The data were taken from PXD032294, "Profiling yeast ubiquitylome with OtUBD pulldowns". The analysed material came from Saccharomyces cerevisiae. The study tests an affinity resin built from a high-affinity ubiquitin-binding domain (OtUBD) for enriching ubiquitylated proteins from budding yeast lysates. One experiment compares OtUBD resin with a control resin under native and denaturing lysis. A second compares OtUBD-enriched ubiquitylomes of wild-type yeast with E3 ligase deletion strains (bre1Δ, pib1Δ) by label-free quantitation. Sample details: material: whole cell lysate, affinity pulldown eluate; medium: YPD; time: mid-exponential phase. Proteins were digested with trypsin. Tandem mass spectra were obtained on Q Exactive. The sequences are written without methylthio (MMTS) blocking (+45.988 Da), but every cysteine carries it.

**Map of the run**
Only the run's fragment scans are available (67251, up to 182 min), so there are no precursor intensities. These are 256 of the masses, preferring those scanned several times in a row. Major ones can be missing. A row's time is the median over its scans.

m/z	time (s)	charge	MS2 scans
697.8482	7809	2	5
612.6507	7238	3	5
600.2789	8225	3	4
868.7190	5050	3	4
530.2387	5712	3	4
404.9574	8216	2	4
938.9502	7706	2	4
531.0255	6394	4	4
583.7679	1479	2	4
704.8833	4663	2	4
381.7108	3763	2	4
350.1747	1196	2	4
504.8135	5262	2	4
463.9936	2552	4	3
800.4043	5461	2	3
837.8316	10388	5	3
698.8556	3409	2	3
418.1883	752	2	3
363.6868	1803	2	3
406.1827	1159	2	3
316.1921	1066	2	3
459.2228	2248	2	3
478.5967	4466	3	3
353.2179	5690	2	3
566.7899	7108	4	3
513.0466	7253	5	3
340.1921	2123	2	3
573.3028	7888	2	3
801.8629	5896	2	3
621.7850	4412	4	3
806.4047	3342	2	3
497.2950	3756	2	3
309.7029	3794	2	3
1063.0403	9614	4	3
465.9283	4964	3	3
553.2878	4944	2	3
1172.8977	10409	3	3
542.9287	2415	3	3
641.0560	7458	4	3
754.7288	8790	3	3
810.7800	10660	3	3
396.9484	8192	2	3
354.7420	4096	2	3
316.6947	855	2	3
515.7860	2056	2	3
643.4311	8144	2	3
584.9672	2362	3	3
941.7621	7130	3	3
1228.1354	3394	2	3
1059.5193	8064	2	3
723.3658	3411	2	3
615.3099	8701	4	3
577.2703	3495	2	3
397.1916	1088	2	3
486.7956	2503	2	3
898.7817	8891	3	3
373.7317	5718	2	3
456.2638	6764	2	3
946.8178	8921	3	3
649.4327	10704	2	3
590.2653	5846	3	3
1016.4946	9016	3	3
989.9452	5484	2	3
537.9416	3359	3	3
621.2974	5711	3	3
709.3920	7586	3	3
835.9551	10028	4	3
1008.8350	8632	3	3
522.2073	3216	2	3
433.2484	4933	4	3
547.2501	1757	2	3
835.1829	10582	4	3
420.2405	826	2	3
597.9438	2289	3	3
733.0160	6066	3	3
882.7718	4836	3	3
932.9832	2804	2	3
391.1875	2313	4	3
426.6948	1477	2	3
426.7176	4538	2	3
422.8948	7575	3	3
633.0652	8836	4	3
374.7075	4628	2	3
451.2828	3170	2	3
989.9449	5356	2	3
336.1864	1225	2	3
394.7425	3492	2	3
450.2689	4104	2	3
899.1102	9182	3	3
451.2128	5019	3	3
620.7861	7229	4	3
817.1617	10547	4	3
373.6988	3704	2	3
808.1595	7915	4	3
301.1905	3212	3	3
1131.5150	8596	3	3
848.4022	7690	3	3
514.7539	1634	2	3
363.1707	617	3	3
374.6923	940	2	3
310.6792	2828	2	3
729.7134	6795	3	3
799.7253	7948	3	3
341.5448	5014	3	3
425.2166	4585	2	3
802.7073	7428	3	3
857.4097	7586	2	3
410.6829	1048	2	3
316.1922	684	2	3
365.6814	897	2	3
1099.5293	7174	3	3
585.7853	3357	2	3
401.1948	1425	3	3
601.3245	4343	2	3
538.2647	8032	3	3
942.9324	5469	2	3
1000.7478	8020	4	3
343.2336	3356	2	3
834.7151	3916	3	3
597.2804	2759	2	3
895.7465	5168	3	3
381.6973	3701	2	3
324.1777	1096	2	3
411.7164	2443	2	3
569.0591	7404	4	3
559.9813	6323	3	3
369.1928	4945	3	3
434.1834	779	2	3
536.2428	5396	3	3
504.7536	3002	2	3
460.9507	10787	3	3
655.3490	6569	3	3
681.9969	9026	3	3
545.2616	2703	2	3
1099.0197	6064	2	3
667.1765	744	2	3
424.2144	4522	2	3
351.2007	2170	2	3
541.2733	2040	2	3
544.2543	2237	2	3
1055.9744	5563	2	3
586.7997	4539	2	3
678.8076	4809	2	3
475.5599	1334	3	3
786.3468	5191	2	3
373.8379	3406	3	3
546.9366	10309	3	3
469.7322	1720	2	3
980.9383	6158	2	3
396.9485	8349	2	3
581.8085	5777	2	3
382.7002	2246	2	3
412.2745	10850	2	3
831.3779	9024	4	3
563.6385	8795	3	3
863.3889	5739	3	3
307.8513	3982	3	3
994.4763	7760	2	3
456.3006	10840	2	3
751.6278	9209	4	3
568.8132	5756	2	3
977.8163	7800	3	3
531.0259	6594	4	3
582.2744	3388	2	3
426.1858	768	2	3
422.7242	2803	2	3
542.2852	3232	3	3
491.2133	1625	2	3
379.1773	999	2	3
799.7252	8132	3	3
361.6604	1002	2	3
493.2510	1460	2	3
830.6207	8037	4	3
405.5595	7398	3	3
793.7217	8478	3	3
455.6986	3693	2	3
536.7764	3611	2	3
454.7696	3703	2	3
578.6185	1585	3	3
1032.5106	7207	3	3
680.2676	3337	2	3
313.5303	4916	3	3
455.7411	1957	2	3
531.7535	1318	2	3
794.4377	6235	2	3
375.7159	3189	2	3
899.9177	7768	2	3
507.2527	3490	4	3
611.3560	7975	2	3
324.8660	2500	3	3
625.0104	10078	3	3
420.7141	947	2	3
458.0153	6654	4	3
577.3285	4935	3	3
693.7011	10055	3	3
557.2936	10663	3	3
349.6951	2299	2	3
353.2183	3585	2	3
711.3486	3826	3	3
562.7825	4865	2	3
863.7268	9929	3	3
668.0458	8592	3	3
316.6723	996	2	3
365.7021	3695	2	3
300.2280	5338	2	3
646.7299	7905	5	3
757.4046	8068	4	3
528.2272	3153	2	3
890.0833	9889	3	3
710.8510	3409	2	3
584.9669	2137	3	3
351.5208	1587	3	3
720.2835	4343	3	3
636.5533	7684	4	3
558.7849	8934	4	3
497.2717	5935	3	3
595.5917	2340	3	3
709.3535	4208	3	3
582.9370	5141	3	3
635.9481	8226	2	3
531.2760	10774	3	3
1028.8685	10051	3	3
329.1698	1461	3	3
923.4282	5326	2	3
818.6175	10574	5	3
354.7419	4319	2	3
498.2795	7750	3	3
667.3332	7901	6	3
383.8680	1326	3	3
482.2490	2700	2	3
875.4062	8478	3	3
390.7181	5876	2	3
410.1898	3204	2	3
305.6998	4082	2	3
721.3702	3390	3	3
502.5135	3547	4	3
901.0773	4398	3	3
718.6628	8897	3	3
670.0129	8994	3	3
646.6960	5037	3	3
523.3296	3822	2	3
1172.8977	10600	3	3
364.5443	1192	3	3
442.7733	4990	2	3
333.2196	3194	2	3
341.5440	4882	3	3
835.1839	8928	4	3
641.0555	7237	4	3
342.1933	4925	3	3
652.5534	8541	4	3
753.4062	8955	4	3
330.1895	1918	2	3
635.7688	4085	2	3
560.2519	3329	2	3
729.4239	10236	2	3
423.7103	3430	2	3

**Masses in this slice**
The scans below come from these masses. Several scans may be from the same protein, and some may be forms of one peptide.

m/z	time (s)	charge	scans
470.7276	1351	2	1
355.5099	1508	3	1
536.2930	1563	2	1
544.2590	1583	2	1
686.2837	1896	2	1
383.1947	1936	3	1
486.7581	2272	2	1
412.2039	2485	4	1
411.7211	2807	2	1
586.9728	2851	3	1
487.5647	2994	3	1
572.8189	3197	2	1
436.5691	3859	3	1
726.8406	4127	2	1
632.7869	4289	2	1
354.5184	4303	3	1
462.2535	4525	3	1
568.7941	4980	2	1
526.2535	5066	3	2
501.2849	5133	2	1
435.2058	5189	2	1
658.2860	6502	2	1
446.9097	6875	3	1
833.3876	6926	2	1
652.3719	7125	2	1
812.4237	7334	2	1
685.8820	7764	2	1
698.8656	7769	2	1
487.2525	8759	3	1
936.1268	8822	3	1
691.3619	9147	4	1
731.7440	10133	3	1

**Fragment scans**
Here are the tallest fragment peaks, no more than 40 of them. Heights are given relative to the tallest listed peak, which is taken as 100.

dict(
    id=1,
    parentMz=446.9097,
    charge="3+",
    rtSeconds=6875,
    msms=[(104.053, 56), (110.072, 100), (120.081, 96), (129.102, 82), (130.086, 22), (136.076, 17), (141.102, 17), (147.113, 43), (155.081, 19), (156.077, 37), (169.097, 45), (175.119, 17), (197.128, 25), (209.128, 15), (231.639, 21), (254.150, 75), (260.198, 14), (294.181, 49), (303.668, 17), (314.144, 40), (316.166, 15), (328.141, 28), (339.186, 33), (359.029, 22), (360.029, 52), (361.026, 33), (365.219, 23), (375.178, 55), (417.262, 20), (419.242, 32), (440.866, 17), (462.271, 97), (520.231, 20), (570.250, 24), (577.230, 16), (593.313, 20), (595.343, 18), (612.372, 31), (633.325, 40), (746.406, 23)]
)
Fragment ions: 147.113 = y1 | 294.181 = y2 | 365.219 = y3 | 462.271 = y4 | 231.639 = y4²⁺ | 593.313 = y5 | 633.325 = b5 | 746.406 = b6 | 129.102 = y1-H2O | 130.086 = y1-NH3 | 316.166 = int PAF | 104.053 = immonium M | 120.081 = immonium F
Peptide call: FDKEILMPAFK
Chance of being right: 0.99
From: ATP-dependent RNA helicase DBP7 (DBP7, P36120)

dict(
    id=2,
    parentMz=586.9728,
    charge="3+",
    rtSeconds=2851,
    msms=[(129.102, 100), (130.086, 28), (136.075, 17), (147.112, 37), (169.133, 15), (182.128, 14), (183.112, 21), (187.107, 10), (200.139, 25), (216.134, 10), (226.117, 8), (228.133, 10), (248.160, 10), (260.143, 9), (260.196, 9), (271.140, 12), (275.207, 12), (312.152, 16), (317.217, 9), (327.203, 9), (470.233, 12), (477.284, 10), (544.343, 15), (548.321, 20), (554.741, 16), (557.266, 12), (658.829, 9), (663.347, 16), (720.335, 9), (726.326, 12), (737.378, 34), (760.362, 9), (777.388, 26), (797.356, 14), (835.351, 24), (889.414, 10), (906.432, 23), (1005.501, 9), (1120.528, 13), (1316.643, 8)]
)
Fragment ions: 147.112 = y1 | 275.207 = y2 | 477.284 = y4 | 548.321 = y5 | 663.347 = y6 | 777.388 = y7 | 906.432 = y8 | 1005.501 = y9 | 1120.528 = y10 | 1316.643 = y12 | 658.829 = y12²⁺ | 228.133 = b2 | 129.102 = y1-H2O | 130.086 = y1-NH3 | 760.362 = y7-NH3 | 889.414 = y8-NH3 | 737.378 = b7-NH3 | 200.139 = a2 | 187.107 = int VS | 216.134 = int SK | 260.143 = int MK | 312.152 = int PVD
Peptide call: QVSKPVDVENDAAMKK
Chance of being right: 0.99
From: T-complex protein 1 subunit gamma (CCT3, P39077)

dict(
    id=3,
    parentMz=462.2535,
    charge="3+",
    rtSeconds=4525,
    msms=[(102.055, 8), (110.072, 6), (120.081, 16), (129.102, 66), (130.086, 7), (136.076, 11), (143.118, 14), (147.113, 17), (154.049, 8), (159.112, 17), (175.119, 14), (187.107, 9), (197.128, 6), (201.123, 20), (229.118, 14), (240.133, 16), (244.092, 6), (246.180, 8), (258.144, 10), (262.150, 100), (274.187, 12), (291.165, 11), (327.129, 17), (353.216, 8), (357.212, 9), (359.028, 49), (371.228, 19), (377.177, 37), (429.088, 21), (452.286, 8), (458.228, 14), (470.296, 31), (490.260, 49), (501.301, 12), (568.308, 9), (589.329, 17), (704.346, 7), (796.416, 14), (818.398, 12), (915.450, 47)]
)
Fragment ions: 175.119 = y1 | 262.150 = y2 | 377.177 = y3 | 490.260 = y4 | 589.329 = y5 | 818.398 = y8 | 915.450 = y9 | 458.228 = y9²⁺ | 229.118 = b2 | 357.212 = b3 | 470.296 = b4 | 796.416 = b8 | 452.286 = b4-H2O | 201.123 = a2 | 240.133 = int EK-H2O | 258.144 = int EK | 327.129 = int PGGD | 353.216 = int EKI-H2O | 371.228 = int EKI | 102.055 = immonium E
Peptide call: VEKIPGGDVLDSR
Chance of being right: 0.99
From: T-complex protein 1 subunit gamma (CCT3, P39077)

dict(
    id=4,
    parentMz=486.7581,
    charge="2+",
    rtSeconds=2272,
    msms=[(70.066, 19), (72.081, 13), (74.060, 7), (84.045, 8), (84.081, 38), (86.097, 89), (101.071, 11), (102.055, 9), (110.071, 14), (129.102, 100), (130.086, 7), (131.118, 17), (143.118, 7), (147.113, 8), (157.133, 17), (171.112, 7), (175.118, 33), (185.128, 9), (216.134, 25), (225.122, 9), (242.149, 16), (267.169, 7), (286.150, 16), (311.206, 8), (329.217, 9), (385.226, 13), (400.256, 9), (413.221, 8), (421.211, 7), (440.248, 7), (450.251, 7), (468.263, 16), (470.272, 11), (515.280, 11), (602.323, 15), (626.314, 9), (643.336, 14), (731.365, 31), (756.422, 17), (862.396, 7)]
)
Fragment ions: 175.118 = y1 | 602.323 = y5 | 731.365 = y6 | 242.149 = b2 | 421.211 = y7-H2O²⁺ | 225.122 = b2-NH3 | 84.045 = immonium E-H2O | 86.097 = immonium L/I | 101.071 = immonium Q | 102.055 = immonium E
Peptide call: LQEGEQIR
Chance of being right: 0.90
From: NADPH-dependent diflavin oxidoreductase 1 (TAH18, Q12181)

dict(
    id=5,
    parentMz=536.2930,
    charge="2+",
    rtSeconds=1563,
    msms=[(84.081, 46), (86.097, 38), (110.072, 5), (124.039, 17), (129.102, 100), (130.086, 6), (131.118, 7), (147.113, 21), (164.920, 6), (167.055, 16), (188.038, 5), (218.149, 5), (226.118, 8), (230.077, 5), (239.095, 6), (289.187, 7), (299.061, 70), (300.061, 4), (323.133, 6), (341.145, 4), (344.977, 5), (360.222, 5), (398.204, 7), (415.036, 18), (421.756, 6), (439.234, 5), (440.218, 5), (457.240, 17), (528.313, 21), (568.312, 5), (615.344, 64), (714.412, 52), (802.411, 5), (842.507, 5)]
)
Fragment ions: 147.113 = y1 | 218.149 = y2 | 289.187 = y3 | 360.222 = y4 | 528.313 = y6 | 615.344 = y7 | 714.412 = y8 | 842.507 = y9 | 421.756 = y9²⁺ | 230.077 = b2 | 457.240 = b4 | 129.102 = y1-H2O | 130.086 = y1-NH3 | 341.145 = b3-NH3 | 440.218 = b4-NH3 | 84.081 = immonium K-NH3
Peptide call: DNKVSPAAAAK
Chance of being right: 0.99
From: Small ribosomal subunit protein eS26B (RPS26B, P39939)

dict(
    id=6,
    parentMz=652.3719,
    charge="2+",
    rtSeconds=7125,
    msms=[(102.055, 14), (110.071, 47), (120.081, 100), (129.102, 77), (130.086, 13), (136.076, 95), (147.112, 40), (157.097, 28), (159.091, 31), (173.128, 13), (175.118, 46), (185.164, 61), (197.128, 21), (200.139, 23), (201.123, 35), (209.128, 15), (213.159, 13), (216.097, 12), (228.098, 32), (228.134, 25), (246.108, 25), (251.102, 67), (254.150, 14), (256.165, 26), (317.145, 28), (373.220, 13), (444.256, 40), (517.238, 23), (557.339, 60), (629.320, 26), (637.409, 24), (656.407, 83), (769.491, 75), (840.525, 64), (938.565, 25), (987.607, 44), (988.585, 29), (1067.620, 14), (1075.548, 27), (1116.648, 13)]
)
Fragment ions: 175.118 = y1 | 373.220 = y3 | 444.256 = y4 | 557.339 = y5 | 656.407 = y6 | 769.491 = y7 | 840.525 = y8 | 246.108 = b3 | 317.145 = b4 | 228.098 = b3-H2O | 517.238 = b6-H2O | 185.164 = int LV-CO | 213.159 = int LV | 216.097 = int SGA | 120.081 = immonium F
Peptide call: TSGAFALVIAPTR
Chance of being right: 0.99
From: ATP-dependent RNA helicase DBP7 (DBP7, P36120)

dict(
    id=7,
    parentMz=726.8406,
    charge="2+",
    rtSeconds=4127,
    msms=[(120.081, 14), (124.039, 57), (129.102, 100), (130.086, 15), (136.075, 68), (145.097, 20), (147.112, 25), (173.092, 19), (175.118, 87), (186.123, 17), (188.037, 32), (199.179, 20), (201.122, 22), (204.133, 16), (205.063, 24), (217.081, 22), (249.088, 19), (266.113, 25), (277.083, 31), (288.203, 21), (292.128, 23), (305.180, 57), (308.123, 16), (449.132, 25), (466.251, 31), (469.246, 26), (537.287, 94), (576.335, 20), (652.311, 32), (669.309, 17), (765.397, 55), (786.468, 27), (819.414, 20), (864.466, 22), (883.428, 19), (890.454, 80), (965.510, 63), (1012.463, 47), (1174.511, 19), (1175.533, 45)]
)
Fragment ions: 147.112 = y1 | 204.133 = y2 | 305.180 = y3 | 576.335 = y6 | 819.414 = y8 | 890.454 = y9 | 205.063 = b2 | 449.132 = b4 | 129.102 = y1-H2O | 130.086 = y1-NH3 | 186.123 = y2-H2O
Peptide call: GM[+15.9949]EDIANETGLTGK at M+1
Chance of being right: 0.99
From: TATA-binding protein-associated factor MOT1 (MOT1, P32333)

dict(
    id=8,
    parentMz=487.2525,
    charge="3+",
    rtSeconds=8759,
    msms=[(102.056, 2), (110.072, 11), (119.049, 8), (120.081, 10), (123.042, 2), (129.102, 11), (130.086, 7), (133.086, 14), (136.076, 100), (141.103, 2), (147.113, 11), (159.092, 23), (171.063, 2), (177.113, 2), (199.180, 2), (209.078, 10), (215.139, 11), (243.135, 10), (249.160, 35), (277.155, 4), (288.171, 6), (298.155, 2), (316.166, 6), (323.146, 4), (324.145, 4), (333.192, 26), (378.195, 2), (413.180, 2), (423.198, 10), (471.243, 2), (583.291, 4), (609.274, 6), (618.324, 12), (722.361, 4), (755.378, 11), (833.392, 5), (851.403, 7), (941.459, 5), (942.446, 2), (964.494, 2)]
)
Fragment ions: 147.113 = y1 | 333.192 = y2 | 618.324 = y5 | 755.378 = y6 | 378.195 = y6²⁺ | 941.459 = y7 | 277.155 = b2 | 129.102 = y1-H2O | 130.086 = y1-NH3 | 316.166 = y2-NH3 | 583.291 = y9-H2O²⁺ | 249.160 = a2 | 215.139 = int LE-CO | 243.135 = int LE | 324.145 = int WH | 423.198 = int HGLD | 102.056 = immonium E | 110.072 = immonium H | 136.076 = immonium Y | 159.092 = immonium W
Peptide call: YLELWHGLDWK
Chance of being right: 0.99
From: Polyamine oxidase FMS1 (FMS1, P50264)

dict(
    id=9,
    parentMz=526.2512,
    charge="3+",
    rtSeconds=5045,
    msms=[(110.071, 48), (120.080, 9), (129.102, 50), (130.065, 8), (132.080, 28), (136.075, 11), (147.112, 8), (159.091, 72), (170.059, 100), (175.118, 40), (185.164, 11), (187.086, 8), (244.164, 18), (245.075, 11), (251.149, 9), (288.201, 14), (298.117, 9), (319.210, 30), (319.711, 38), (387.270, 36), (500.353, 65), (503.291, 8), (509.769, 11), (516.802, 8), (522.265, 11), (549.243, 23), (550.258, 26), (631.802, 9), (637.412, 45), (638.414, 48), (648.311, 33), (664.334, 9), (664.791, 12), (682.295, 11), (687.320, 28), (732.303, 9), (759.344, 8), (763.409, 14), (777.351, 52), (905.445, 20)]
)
Fragment ions: nothing assigned
Peptide call: no reliable match

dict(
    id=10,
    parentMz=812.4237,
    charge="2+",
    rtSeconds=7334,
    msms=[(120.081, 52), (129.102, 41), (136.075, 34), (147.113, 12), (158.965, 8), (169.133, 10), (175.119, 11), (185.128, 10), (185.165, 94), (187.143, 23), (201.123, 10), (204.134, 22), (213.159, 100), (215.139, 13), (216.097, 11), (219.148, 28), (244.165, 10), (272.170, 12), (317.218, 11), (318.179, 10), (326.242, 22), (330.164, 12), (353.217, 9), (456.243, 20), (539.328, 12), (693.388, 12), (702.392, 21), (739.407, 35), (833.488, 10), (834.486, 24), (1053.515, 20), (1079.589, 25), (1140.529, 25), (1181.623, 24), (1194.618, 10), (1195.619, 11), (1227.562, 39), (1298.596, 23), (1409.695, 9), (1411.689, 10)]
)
Fragment ions: 147.113 = y1 | 204.134 = y2 | 317.218 = y3 | 693.388 = y6 | 1053.515 = y9 | 1140.529 = y10 | 1227.562 = y11 | 1298.596 = y12 | 1411.689 = y13 | 213.159 = b2 | 326.242 = b3 | 702.392 = b7 | 129.102 = y1-H2O | 185.165 = a2 | 185.128 = int LA | 136.075 = immonium Y
Peptide call: VLLASSMNDYNVLGK
Chance of being right: 0.99
From: TATA-binding protein-associated factor MOT1 (MOT1, P32333)

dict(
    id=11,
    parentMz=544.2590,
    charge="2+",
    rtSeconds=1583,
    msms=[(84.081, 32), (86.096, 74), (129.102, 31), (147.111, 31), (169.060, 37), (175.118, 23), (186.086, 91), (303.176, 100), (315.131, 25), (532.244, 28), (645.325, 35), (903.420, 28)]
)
Fragment ions: 175.118 = y1 | 303.176 = y2 | 532.244 = y4 | 645.325 = y5 | 186.086 = b2 | 315.131 = b3 | 169.060 = b2-NH3 | 86.096 = immonium L/I
Peptide call: GQEQLNDQR
Chance of being right: 0.99
From: NADPH-dependent diflavin oxidoreductase 1 (TAH18, Q12181)

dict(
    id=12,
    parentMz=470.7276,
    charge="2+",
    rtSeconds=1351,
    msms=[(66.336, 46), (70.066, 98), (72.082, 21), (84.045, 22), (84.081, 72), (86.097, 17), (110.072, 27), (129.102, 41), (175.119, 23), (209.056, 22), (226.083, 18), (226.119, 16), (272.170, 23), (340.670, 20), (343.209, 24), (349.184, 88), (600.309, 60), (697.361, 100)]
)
Fragment ions: 175.119 = y1 | 272.170 = y2 | 343.209 = y3 | 600.309 = y5 | 697.361 = y6 | 349.184 = y6²⁺ | 340.670 = y6-NH3²⁺ | 226.083 = b2-H2O | 226.119 = int PQ | 70.066 = immonium P | 84.045 = immonium E-H2O
Peptide call: ENPQEAPR
Chance of being right: 0.99
From: SAGA complex/NuA4 acetyltransferase complex subunit TRA1 (TRA1, P38811)

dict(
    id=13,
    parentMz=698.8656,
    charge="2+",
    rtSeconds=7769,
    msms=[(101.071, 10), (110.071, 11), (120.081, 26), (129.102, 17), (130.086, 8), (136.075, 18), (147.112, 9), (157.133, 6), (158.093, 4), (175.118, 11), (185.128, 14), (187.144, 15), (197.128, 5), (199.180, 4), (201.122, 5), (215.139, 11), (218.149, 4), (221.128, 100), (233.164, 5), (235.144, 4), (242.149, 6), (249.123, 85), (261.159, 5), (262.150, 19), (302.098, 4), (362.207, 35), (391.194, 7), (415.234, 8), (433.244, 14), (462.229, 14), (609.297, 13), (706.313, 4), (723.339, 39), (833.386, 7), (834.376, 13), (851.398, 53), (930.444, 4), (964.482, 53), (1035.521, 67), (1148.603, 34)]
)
Fragment ions: 175.118 = y1 | 262.150 = y2 | 391.194 = y3 | 462.229 = y4 | 609.297 = y5 | 723.339 = y6 | 851.398 = y7 | 964.482 = y8 | 1035.521 = y9 | 1148.603 = y10 | 249.123 = b2 | 362.207 = b3 | 433.244 = b4 | 158.093 = y1-NH3 | 706.313 = y6-NH3 | 833.386 = y7-H2O | 834.376 = y7-NH3 | 415.234 = b4-H2O | 221.128 = a2 | 157.133 = int LA-CO | 185.128 = int LA | 233.164 = int FL-CO | 242.149 = int LQ | 261.159 = int FL | 101.071 = immonium Q | 120.081 = immonium F
Peptide call: TFLALQNFAESR
Chance of being right: 0.99
From: SAGA complex/NuA4 acetyltransferase complex subunit TRA1 (TRA1, P38811)

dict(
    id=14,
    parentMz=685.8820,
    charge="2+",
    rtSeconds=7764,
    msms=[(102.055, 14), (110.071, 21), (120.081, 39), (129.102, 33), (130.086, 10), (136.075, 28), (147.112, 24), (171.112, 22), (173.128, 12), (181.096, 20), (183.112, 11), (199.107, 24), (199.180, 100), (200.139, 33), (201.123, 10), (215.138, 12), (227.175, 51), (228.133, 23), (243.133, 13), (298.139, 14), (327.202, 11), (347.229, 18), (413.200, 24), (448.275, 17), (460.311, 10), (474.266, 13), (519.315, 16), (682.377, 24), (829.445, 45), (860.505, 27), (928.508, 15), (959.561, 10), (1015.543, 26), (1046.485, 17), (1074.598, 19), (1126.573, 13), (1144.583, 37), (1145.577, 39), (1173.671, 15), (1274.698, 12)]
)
Fragment ions: 147.112 = y1 | 347.229 = y3 | 448.275 = y4 | 519.315 = y5 | 682.377 = y6 | 829.445 = y7 | 928.508 = y8 | 1015.543 = y9 | 1144.583 = y10 | 227.175 = b2 | 129.102 = y1-H2O | 130.086 = y1-NH3 | 1126.573 = y10-H2O | 199.180 = a2 | 173.128 = int SI-CO | 183.112 = int SI-H2O | 201.123 = int SI | 215.138 = int LE-CO | 243.133 = int LE | 102.055 = immonium E | 120.081 = immonium F | 136.075 = immonium Y
Peptide call: LLESVFYATSIK
Chance of being right: 0.99
From: SAGA complex/NuA4 acetyltransferase complex subunit TRA1 (TRA1, P38811)

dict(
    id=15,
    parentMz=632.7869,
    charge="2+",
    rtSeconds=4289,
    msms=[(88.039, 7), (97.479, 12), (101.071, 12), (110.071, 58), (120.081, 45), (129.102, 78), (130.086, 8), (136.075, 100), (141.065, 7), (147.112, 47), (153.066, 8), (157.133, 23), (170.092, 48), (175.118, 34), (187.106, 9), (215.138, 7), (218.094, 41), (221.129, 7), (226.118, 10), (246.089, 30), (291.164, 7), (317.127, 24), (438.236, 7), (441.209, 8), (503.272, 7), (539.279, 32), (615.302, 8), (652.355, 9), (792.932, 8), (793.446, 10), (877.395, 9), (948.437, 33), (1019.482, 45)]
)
Fragment ions: 147.112 = y1 | 503.272 = y5 | 877.395 = y8 | 948.437 = y9 | 1019.482 = y10 | 246.089 = b2 | 317.127 = b3 | 129.102 = y1-H2O | 130.086 = y1-NH3 | 218.094 = a2 | 88.039 = immonium D | 101.071 = immonium Q
Peptide call: NMAADQMGDLAK
Chance of being right: 0.90
From: TATA-binding protein-associated factor MOT1 (MOT1, P32333)

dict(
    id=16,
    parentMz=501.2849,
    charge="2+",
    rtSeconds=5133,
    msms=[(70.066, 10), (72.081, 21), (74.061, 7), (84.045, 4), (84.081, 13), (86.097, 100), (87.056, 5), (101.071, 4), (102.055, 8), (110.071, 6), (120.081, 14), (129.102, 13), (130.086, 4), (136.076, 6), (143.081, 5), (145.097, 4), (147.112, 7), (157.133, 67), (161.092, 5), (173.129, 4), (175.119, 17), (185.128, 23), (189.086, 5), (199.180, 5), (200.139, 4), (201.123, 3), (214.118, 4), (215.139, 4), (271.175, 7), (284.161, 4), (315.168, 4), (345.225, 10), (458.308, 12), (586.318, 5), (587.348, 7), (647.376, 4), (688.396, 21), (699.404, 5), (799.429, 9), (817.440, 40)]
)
Fragment ions: 175.119 = y1 | 345.225 = y3 | 458.308 = y4 | 587.348 = y5 | 688.396 = y6 | 817.440 = y7 | 185.128 = b2 | 271.175 = y2-NH3 | 799.429 = y7-H2O | 157.133 = a2 | 74.061 = immonium T | 84.045 = immonium E-H2O | 86.097 = immonium L/I | 102.055 = immonium E
Peptide call: AIETELGLR
Chance of being right: 0.99
From: SAGA complex/NuA4 acetyltransferase complex subunit TRA1 (TRA1, P38811)

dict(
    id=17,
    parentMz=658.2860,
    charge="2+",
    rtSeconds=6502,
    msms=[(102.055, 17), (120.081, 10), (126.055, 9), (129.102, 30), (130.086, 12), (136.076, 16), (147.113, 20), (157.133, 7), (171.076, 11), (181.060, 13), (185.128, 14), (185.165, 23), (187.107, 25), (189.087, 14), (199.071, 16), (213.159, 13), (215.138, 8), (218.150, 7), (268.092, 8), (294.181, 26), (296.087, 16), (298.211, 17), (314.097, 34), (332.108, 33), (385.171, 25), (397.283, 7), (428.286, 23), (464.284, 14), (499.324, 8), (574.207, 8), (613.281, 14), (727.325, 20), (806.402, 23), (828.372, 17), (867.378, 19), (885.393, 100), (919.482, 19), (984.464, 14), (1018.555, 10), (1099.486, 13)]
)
Fragment ions: 147.113 = y1 | 294.181 = y2 | 464.284 = y4 | 613.281 = y5 | 727.325 = y6 | 828.372 = y7 | 885.393 = y8 | 984.464 = y9 | 1099.486 = y10 | 332.108 = b3 | 129.102 = y1-H2O | 130.086 = y1-NH3 | 867.378 = y8-H2O | 199.071 = b2-H2O | 314.097 = b3-H2O | 102.055 = a1 | 189.087 = a2 | 120.081 = immonium F
Peptide call: ESDVGTNCGLFK
Chance of being right: 0.99
From: T-complex protein 1 subunit gamma (CCT3, P39077)

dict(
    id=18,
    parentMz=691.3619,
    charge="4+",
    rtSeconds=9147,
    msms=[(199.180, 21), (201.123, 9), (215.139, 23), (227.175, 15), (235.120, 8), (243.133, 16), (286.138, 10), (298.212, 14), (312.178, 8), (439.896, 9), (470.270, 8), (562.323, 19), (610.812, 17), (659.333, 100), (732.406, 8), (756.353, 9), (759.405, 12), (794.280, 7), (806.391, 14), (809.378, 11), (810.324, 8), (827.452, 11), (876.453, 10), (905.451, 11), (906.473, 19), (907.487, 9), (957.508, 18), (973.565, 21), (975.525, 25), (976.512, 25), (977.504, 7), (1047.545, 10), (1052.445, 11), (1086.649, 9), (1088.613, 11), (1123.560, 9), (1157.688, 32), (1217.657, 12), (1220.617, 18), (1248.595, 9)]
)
Fragment ions: 312.178 = y2 | 562.323 = y4 | 806.391 = y6 | 905.451 = y7 | 976.512 = y8 | 1123.560 = y9 | 1220.617 = y10 | 610.812 = y10²⁺ | 659.333 = y11²⁺ | 439.896 = y11³⁺ | 286.138 = b3 | 732.406 = b7 | 876.453 = b9 | 975.525 = b10 | 1088.613 = b11 | 1217.657 = b12 | 957.508 = b10-H2O | 215.139 = int IE-CO | 235.120 = int PH | 243.133 = int IE
Peptide call: GLDLPHVGSVIELDPPFAVEDHLHR
Chance of being right: 0.99
From: ATP-dependent RNA helicase DBP7 (DBP7, P36120)

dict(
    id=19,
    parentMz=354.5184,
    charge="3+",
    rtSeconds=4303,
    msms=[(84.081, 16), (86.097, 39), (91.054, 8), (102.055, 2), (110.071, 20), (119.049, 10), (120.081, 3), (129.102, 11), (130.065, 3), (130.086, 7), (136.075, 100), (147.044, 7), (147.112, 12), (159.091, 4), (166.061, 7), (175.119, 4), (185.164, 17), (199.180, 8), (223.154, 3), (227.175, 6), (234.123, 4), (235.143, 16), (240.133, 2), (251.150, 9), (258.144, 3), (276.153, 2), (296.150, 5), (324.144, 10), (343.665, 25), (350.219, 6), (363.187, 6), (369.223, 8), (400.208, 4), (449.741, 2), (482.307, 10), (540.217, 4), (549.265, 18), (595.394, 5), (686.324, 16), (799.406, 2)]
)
Fragment ions: 147.112 = y1 | 276.153 = y2 | 363.187 = y3 | 549.265 = y4 | 686.324 = y5 | 343.665 = y5²⁺ | 799.406 = y6 | 400.208 = y6²⁺ | 449.741 = y7²⁺ | 129.102 = y1-H2O | 130.086 = y1-NH3 | 258.144 = y2-H2O | 235.143 = a2 | 223.154 = int IH-CO | 251.150 = int IH | 296.150 = int HW-CO | 324.144 = int HW | 350.219 = int VIH | 540.217 = int HWSE | 84.081 = immonium K-NH3 | 86.097 = immonium L/I | 102.055 = immonium E | 110.071 = immonium H | 136.075 = immonium Y | 159.091 = immonium W
Peptide call: YVIHWSEK
Chance of being right: 0.99
From: T-complex protein 1 subunit gamma (CCT3, P39077)

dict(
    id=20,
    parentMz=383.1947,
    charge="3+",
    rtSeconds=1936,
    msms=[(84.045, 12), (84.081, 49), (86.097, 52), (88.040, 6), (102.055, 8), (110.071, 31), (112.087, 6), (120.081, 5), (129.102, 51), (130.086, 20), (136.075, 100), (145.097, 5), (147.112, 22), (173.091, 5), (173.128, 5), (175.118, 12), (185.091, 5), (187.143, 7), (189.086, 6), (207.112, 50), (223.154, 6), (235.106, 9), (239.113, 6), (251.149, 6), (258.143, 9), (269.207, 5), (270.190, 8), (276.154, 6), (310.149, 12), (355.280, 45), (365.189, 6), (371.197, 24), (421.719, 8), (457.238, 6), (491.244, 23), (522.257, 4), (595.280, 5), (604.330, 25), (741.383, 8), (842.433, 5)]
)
Fragment ions: 147.112 = y1 | 276.154 = y2 | 491.244 = y4 | 604.330 = y5 | 741.383 = y6 | 371.197 = y6²⁺ | 842.433 = y7 | 421.719 = y7²⁺ | 457.238 = y8²⁺ | 235.106 = b2 | 129.102 = y1-H2O | 130.086 = y1-NH3 | 258.143 = y2-H2O | 207.112 = a2 | 145.097 = int AT-CO | 173.091 = int AT | 223.154 = int HI-CO | 239.113 = int TH | 251.149 = int HI | 310.149 = int ATH | 84.045 = immonium E-H2O | 84.081 = immonium K-NH3 | 86.097 = immonium L/I | 102.055 = immonium E | 110.071 = immonium H | 136.075 = immonium Y
Peptide call: AYATHISQEK
Chance of being right: 0.99
From: ATP-dependent RNA helicase DBP7 (DBP7, P36120)

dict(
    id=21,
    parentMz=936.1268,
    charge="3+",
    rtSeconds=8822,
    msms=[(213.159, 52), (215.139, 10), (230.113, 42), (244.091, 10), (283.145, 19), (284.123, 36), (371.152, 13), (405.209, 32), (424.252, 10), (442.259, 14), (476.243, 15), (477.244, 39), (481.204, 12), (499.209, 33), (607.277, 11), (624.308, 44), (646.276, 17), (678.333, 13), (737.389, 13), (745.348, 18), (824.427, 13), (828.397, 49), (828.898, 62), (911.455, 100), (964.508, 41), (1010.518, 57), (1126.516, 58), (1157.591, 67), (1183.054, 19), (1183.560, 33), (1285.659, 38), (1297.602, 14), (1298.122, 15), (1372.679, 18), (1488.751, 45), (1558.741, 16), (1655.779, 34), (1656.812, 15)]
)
Fragment ions: 405.209 = y4 | 476.243 = y5 | 607.277 = y6 | 678.333 = y7 | 1126.516 = y21²⁺ | 1183.054 = y22²⁺ | 1297.602 = y24²⁺ | 213.159 = b2 | 442.259 = b4 | 230.113 = y5-NH3²⁺ | 424.252 = b4-H2O | 1183.560 = y22²⁺+i
Peptide call: IVTQLGANELFDRLEADDQAMAGSNK
Chance of being right: 0.90
From: NADPH-dependent diflavin oxidoreductase 1 (TAH18, Q12181)

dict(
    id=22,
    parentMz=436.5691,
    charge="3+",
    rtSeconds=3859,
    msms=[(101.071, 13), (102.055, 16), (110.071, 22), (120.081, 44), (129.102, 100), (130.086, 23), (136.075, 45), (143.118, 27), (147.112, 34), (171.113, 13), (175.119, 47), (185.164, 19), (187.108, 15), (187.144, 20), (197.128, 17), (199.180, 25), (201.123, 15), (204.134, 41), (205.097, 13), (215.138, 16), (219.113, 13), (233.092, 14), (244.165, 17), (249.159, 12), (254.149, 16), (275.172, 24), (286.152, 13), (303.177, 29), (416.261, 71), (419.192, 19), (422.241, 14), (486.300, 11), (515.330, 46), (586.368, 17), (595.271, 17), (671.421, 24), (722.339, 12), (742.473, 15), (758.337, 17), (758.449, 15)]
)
Fragment ions: 175.119 = y1 | 303.177 = y2 | 416.261 = y3 | 515.330 = y4 | 586.368 = y5 | 722.339 = b6 | 286.152 = y2-NH3 | 101.071 = immonium Q | 102.055 = immonium E | 120.081 = immonium F
Peptide call: TTKEDFAVIQR
Chance of being right: 0.99
From: SAGA complex/NuA4 acetyltransferase complex subunit TRA1 (TRA1, P38811)

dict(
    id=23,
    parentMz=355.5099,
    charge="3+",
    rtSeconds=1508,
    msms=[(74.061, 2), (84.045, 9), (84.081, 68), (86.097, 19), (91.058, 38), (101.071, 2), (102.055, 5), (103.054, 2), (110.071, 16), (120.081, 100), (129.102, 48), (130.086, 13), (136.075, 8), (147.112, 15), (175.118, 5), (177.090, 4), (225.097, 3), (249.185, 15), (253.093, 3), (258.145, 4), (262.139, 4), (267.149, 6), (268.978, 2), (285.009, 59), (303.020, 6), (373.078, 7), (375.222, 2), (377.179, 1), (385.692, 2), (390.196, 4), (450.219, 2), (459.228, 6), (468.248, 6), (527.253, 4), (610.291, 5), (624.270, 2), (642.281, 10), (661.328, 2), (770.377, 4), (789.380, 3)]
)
Fragment ions: 147.112 = y1 | 74.061 = y1²⁺ | 390.196 = y3 | 527.253 = y4 | 642.281 = y5 | 770.377 = y6 | 385.692 = y6²⁺ | 459.228 = y7²⁺ | 129.102 = y1-H2O | 130.086 = y1-NH3 | 258.145 = y2-H2O | 624.270 = y5-H2O | 377.179 = y6-NH3²⁺ | 450.219 = y7-H2O²⁺ | 267.149 = a2 | 84.045 = immonium E-H2O | 84.081 = immonium K-NH3 | 102.055 = immonium E | 110.071 = immonium H | 120.081 = immonium F
Peptide call: FFKDHNEK
Chance of being right: 0.99
From: SAGA complex/NuA4 acetyltransferase complex subunit TRA1 (TRA1, P38811)

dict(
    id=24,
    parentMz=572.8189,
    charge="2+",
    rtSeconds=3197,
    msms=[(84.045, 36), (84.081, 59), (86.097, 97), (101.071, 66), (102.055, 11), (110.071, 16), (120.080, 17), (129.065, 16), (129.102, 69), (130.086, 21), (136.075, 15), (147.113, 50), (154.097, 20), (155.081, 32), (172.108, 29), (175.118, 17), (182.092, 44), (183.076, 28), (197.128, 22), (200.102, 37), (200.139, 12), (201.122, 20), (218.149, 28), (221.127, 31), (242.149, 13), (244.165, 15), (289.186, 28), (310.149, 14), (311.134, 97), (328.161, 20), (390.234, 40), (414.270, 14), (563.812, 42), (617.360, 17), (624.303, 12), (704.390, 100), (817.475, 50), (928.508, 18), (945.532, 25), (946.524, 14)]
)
Fragment ions: 147.113 = y1 | 218.149 = y2 | 289.186 = y3 | 390.234 = y4 | 617.360 = y6 | 704.390 = y7 | 817.475 = y8 | 945.532 = y9 | 200.102 = b2 | 328.161 = b3 | 129.102 = y1-H2O | 130.086 = y1-NH3 | 200.139 = y2-H2O | 201.122 = y2-NH3 | 928.508 = y9-NH3 | 182.092 = b2-H2O | 183.076 = b2-NH3 | 310.149 = b3-H2O | 311.134 = b3-NH3 | 624.303 = b6-H2O | 101.071 = a1 | 172.108 = a2 | 563.812 = prec-H2O²⁺ | 242.149 = int QI | 84.045 = immonium Q-NH3 | 84.081 = immonium K-NH3 | 86.097 = immonium L/I
Peptide call: QAQISNITAAK
Chance of being right: 0.99
From: T-complex protein 1 subunit gamma (CCT3, P39077)

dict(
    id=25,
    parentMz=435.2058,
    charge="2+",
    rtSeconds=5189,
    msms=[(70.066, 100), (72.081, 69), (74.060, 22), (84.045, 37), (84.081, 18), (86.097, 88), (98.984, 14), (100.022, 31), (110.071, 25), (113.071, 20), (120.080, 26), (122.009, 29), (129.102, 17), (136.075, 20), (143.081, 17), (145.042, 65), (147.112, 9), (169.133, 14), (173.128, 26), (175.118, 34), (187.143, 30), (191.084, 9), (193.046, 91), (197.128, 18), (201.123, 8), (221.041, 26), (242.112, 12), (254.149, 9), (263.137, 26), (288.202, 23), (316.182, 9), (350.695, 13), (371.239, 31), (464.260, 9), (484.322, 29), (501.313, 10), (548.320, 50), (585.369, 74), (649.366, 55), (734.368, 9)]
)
Fragment ions: 175.118 = y1 | 288.202 = y2 | 548.320 = y4 | 649.366 = y5 | 221.041 = b2 | 371.239 = y3-CH4SO | 484.322 = y4-CH4SO | 585.369 = y5-CH4SO | 316.182 = y5-H2O²⁺ | 734.368 = y6-CH4SO | 193.046 = a2 | 74.060 = immonium T | 86.097 = immonium L/I
Peptide call: ACTIM[+15.9949]LR
Chance of being right: 0.99
From: T-complex protein 1 subunit gamma (CCT3, P39077)

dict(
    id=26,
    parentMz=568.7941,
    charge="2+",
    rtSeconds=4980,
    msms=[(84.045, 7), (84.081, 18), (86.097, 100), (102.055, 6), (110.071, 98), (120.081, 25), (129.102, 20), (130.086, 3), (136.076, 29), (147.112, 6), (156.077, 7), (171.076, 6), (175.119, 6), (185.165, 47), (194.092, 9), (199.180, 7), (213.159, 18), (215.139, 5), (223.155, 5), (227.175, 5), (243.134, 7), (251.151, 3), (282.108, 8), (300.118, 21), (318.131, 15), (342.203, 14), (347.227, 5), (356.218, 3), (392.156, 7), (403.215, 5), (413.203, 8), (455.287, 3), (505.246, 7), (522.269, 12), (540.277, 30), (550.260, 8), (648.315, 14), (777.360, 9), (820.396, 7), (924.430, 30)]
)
Fragment ions: 147.112 = y1 | 347.227 = y3 | 648.315 = y6 | 777.360 = y7 | 924.430 = y8 | 213.159 = b2 | 129.102 = y1-H2O | 130.086 = y1-NH3 | 185.165 = a2 | 84.045 = immonium E-H2O | 84.081 = immonium K-NH3 | 86.097 = immonium L/I | 102.055 = immonium E | 120.081 = immonium F
Peptide call: VIFEGDESLK
Chance of being right: 0.99
From: NADPH-dependent diflavin oxidoreductase 1 (TAH18, Q12181)

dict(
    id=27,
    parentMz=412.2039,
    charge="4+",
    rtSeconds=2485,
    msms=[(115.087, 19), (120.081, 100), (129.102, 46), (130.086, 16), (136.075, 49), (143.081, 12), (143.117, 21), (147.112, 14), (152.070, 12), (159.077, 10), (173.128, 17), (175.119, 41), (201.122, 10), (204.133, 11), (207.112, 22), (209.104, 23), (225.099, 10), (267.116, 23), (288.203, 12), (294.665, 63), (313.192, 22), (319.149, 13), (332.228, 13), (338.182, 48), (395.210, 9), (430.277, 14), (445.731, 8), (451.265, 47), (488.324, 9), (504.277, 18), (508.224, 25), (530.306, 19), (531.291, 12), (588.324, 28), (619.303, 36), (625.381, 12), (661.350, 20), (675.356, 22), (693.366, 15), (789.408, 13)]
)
Fragment ions: 147.112 = y1 | 204.133 = y2 | 332.228 = y3 | 504.277 = y5 | 619.303 = y6 | 789.408 = y8 | 395.210 = y8²⁺ | 445.731 = y9²⁺ | 209.104 = b2 | 508.224 = b5 | 129.102 = y1-H2O | 130.086 = y1-NH3 | 319.149 = b3-H2O | 120.081 = immonium F
Peptide call: HAQGNFTTGIDGDKGK
Chance of being right: 0.99
From: T-complex protein 1 subunit gamma (CCT3, P39077)

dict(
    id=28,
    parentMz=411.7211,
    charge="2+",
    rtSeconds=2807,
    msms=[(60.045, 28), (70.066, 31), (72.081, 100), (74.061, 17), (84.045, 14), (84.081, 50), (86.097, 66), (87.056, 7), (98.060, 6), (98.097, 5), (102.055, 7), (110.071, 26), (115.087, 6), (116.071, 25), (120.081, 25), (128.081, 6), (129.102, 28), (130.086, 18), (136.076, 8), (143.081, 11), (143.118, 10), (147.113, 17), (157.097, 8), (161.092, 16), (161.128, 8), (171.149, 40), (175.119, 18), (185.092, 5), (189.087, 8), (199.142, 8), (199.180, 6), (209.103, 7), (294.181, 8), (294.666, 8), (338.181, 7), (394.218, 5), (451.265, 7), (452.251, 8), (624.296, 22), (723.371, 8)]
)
Fragment ions: 147.113 = y1 | 294.181 = y2 | 452.251 = y4 | 624.296 = y6 | 723.371 = y7 | 199.142 = b2 | 129.102 = y1-H2O | 130.086 = y1-NH3 | 171.149 = a2 | 60.045 = immonium S | 72.081 = immonium V | 84.081 = immonium K-NH3 | 120.081 = immonium F
Peptide call: VVGDSAFK
Chance of being right: 0.99
From: ATP-dependent RNA helicase DBP7 (DBP7, P36120)

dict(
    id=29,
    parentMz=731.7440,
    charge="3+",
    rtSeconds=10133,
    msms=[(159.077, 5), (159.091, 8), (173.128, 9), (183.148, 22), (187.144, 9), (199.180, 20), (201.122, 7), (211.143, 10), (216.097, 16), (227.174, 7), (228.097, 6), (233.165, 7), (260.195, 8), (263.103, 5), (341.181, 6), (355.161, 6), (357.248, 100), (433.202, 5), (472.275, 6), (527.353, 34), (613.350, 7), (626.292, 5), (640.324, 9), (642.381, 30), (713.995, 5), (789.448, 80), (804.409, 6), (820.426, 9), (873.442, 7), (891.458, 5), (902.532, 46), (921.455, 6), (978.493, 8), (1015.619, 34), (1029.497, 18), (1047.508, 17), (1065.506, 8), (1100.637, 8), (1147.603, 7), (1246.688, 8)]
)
Fragment ions: 260.195 = y2 | 357.248 = y3 | 527.353 = y5 | 642.381 = y6 | 789.448 = y7 | 902.532 = y8 | 1015.619 = y9 | 159.077 = b2 | 472.275 = b5 | 820.426 = b8 | 891.458 = b9 | 978.493 = b10 | 1065.506 = b11 | 228.097 = b3-H2O | 341.181 = b4-H2O | 640.324 = b7-NH3 | 873.442 = b9-H2O | 1047.508 = b11-H2O | 173.128 = int SI-CO | 183.148 = int LP-CO | 199.180 = int IL-CO | 201.122 = int SI | 211.143 = int LP | 227.174 = int IL | 263.103 = int FD
Peptide call: TGSILANYASSILLFDGLPLK
Chance of being right: 0.99
From: TATA-binding protein-associated factor MOT1 (MOT1, P32333)

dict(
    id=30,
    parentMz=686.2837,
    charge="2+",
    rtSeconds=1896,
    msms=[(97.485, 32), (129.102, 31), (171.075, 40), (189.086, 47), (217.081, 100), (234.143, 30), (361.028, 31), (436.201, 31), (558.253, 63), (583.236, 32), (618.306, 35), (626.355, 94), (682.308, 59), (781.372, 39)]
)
Fragment ions: 234.143 = y2 | 436.201 = y4 | 583.236 = y5 | 682.308 = y6 | 781.372 = y7 | 217.081 = b2 | 129.102 = y1-H2O | 618.306 = y6-CH4SO | 189.086 = a2
Peptide call: TDSDGDVVM[+15.9949]SDSK
Chance of being right: 0.99
From: SAGA complex/NuA4 acetyltransferase complex subunit TRA1 (TRA1, P38811)

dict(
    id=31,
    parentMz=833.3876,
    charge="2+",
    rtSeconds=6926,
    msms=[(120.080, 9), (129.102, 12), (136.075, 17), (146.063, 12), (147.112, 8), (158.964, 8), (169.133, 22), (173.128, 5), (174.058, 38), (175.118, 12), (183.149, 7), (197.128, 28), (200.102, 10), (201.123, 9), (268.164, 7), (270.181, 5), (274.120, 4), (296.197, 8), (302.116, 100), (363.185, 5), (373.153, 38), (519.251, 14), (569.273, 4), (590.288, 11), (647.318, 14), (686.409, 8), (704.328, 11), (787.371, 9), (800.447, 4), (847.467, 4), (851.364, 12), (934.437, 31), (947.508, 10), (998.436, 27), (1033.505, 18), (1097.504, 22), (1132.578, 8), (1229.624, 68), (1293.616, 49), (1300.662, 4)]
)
Fragment ions: 175.118 = y1 | 519.251 = y4 | 590.288 = y5 | 704.328 = y6 | 851.364 = y7 | 998.436 = y8 | 1097.504 = y9 | 1293.616 = y11 | 647.318 = y11²⁺ | 174.058 = b1 | 302.116 = b2 | 373.153 = b3 | 569.273 = b5 | 787.371 = y7-CH4SO | 934.437 = y8-CH4SO | 1033.505 = y9-CH4SO | 1132.578 = y10-CH4SO | 1229.624 = y11-CH4SO | 1300.662 = y12-CH4SO | 146.063 = a1 | 274.120 = a2 | 169.133 = int PV-CO | 197.128 = int PV | 200.102 = int QA | 268.164 = int APV | 296.197 = int PVV | 120.080 = immonium F
Peptide call: [+42.0106]-MQAPVVFM[+15.9949]NASQER
Chance of being right: 0.99
From: T-complex protein 1 subunit gamma (CCT3, P39077)

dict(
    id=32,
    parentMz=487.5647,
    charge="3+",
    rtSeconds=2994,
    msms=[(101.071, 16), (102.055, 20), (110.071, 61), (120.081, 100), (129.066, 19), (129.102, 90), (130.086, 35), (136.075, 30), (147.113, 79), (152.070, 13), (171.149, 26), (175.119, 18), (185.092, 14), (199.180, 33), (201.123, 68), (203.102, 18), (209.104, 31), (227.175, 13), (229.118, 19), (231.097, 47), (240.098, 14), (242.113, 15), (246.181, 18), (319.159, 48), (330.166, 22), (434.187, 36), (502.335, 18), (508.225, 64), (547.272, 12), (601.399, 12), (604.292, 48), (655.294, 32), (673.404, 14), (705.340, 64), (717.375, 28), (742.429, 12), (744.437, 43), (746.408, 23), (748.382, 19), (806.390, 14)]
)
Compared with scan 27, this peptide measures about 185.11 Da lighter. Shared peaks include scan 27's b2, b5 and y1. Shifted by that mass: scan 27's y5 to 319.159 (y3 here), y6 to 434.187 (y4 here), y8 to 604.292 (y6 here).
Fragment ions: 147.113 = y1 | 319.159 = y3 | 434.187 = y4 | 547.272 = y5 | 604.292 = y6 | 705.340 = y7 | 806.390 = y8 | 209.104 = b2 | 508.225 = b5 | 655.294 = b6 | 129.102 = y1-H2O | 130.086 = y1-NH3 | 185.092 = int TT-H2O | 201.123 = int ID-CO | 203.102 = int TT | 229.118 = int ID | 101.071 = immonium Q | 110.071 = immonium H | 120.081 = immonium F
Peptide call: HAQGNFTTGIDGDK
Chance of being right: 0.99
From: T-complex protein 1 subunit gamma (CCT3, P39077)

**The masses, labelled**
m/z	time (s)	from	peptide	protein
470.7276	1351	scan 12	ENPQEAPR	TRA1
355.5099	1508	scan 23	FFKDHNEK	TRA1
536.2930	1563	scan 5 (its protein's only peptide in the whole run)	DNKVSPAAAAK	RPS26B (rests on one peptide)
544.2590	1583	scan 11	GQEQLNDQR	TAH18
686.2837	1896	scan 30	TDSDGDVVM[+15.9949]SDSK	TRA1
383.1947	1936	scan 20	AYATHISQEK	DBP7
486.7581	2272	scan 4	LQEGEQIR	TAH18
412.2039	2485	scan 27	HAQGNFTTGIDGDKGK	CCT3
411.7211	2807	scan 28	VVGDSAFK	DBP7
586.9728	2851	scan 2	QVSKPVDVENDAAMKK	CCT3
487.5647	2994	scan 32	HAQGNFTTGIDGDK	CCT3
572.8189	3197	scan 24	QAQISNITAAK	CCT3
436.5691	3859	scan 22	TTKEDFAVIQR	TRA1
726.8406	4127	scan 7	GM[+15.9949]EDIANETGLTGK at M+1	MOT1
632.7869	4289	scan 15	NMAADQMGDLAK	MOT1
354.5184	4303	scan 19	YVIHWSEK	CCT3
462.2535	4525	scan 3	VEKIPGGDVLDSR	CCT3
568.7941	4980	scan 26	VIFEGDESLK	TAH18
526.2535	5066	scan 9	unlabelled	-
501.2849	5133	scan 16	AIETELGLR	TRA1
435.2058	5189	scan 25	ACTIM[+15.9949]LR	CCT3
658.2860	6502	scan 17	ESDVGTNCGLFK	CCT3
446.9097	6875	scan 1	FDKEILMPAFK	DBP7
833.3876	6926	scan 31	[+42.0106]-MQAPVVFM[+15.9949]NASQER	CCT3
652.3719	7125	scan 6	TSGAFALVIAPTR	DBP7
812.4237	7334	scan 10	VLLASSMNDYNVLGK	MOT1
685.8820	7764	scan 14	LLESVFYATSIK	TRA1
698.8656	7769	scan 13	TFLALQNFAESR	TRA1
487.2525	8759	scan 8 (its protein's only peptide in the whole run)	YLELWHGLDWK	FMS1 (rests on one peptide)
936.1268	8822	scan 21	IVTQLGANELFDRLEADDQAMAGSNK	TAH18
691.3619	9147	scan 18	GLDLPHVGSVIELDPPFAVEDHLHR	DBP7
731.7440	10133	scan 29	TGSILANYASSILLFDGLPLK	MOT1

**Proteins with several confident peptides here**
- Scans 1, 6, 18, 20 and 28: 5 peptides of ATP-dependent RNA helicase DBP7 (DBP7, P36120). These scans cover residues 219-231, 526-550, 592-602, 647-654 and 667-676 of its 742 residues.
- Scans 2, 3, 17, 19, 24, 25, 27, 31 and 32: 9 peptides of T-complex protein 1 subunit gamma (CCT3, P39077). These scans cover residues 1-14, 19-29, 138-153, 163-170, 206-218, 345-356, 376-382 and 475-490 of its 534 residues.
- Scans 4, 11, 21 and 26: 4 peptides of NADPH-dependent diflavin oxidoreductase 1 (TAH18, Q12181). These scans cover residues 125-150, 218-227, 352-360 and 454-461 of its 623 residues.
- Scans 7, 10, 15 and 29: 4 peptides of TATA-binding protein-associated factor MOT1 (MOT1, P32333). These scans cover residues 25-36, 145-159, 911-931 and 1823-1836 of its 1867 residues.
- Scans 12, 13, 14, 16, 22, 23 and 30: 7 peptides of SAGA complex/NuA4 acetyltransferase complex subunit TRA1 (TRA1, P38811). These scans cover residues 452-459, 647-654, 1082-1093, 2053-2065, 2111-2119, 2796-2807 and 3173-3183 of its 3744 residues.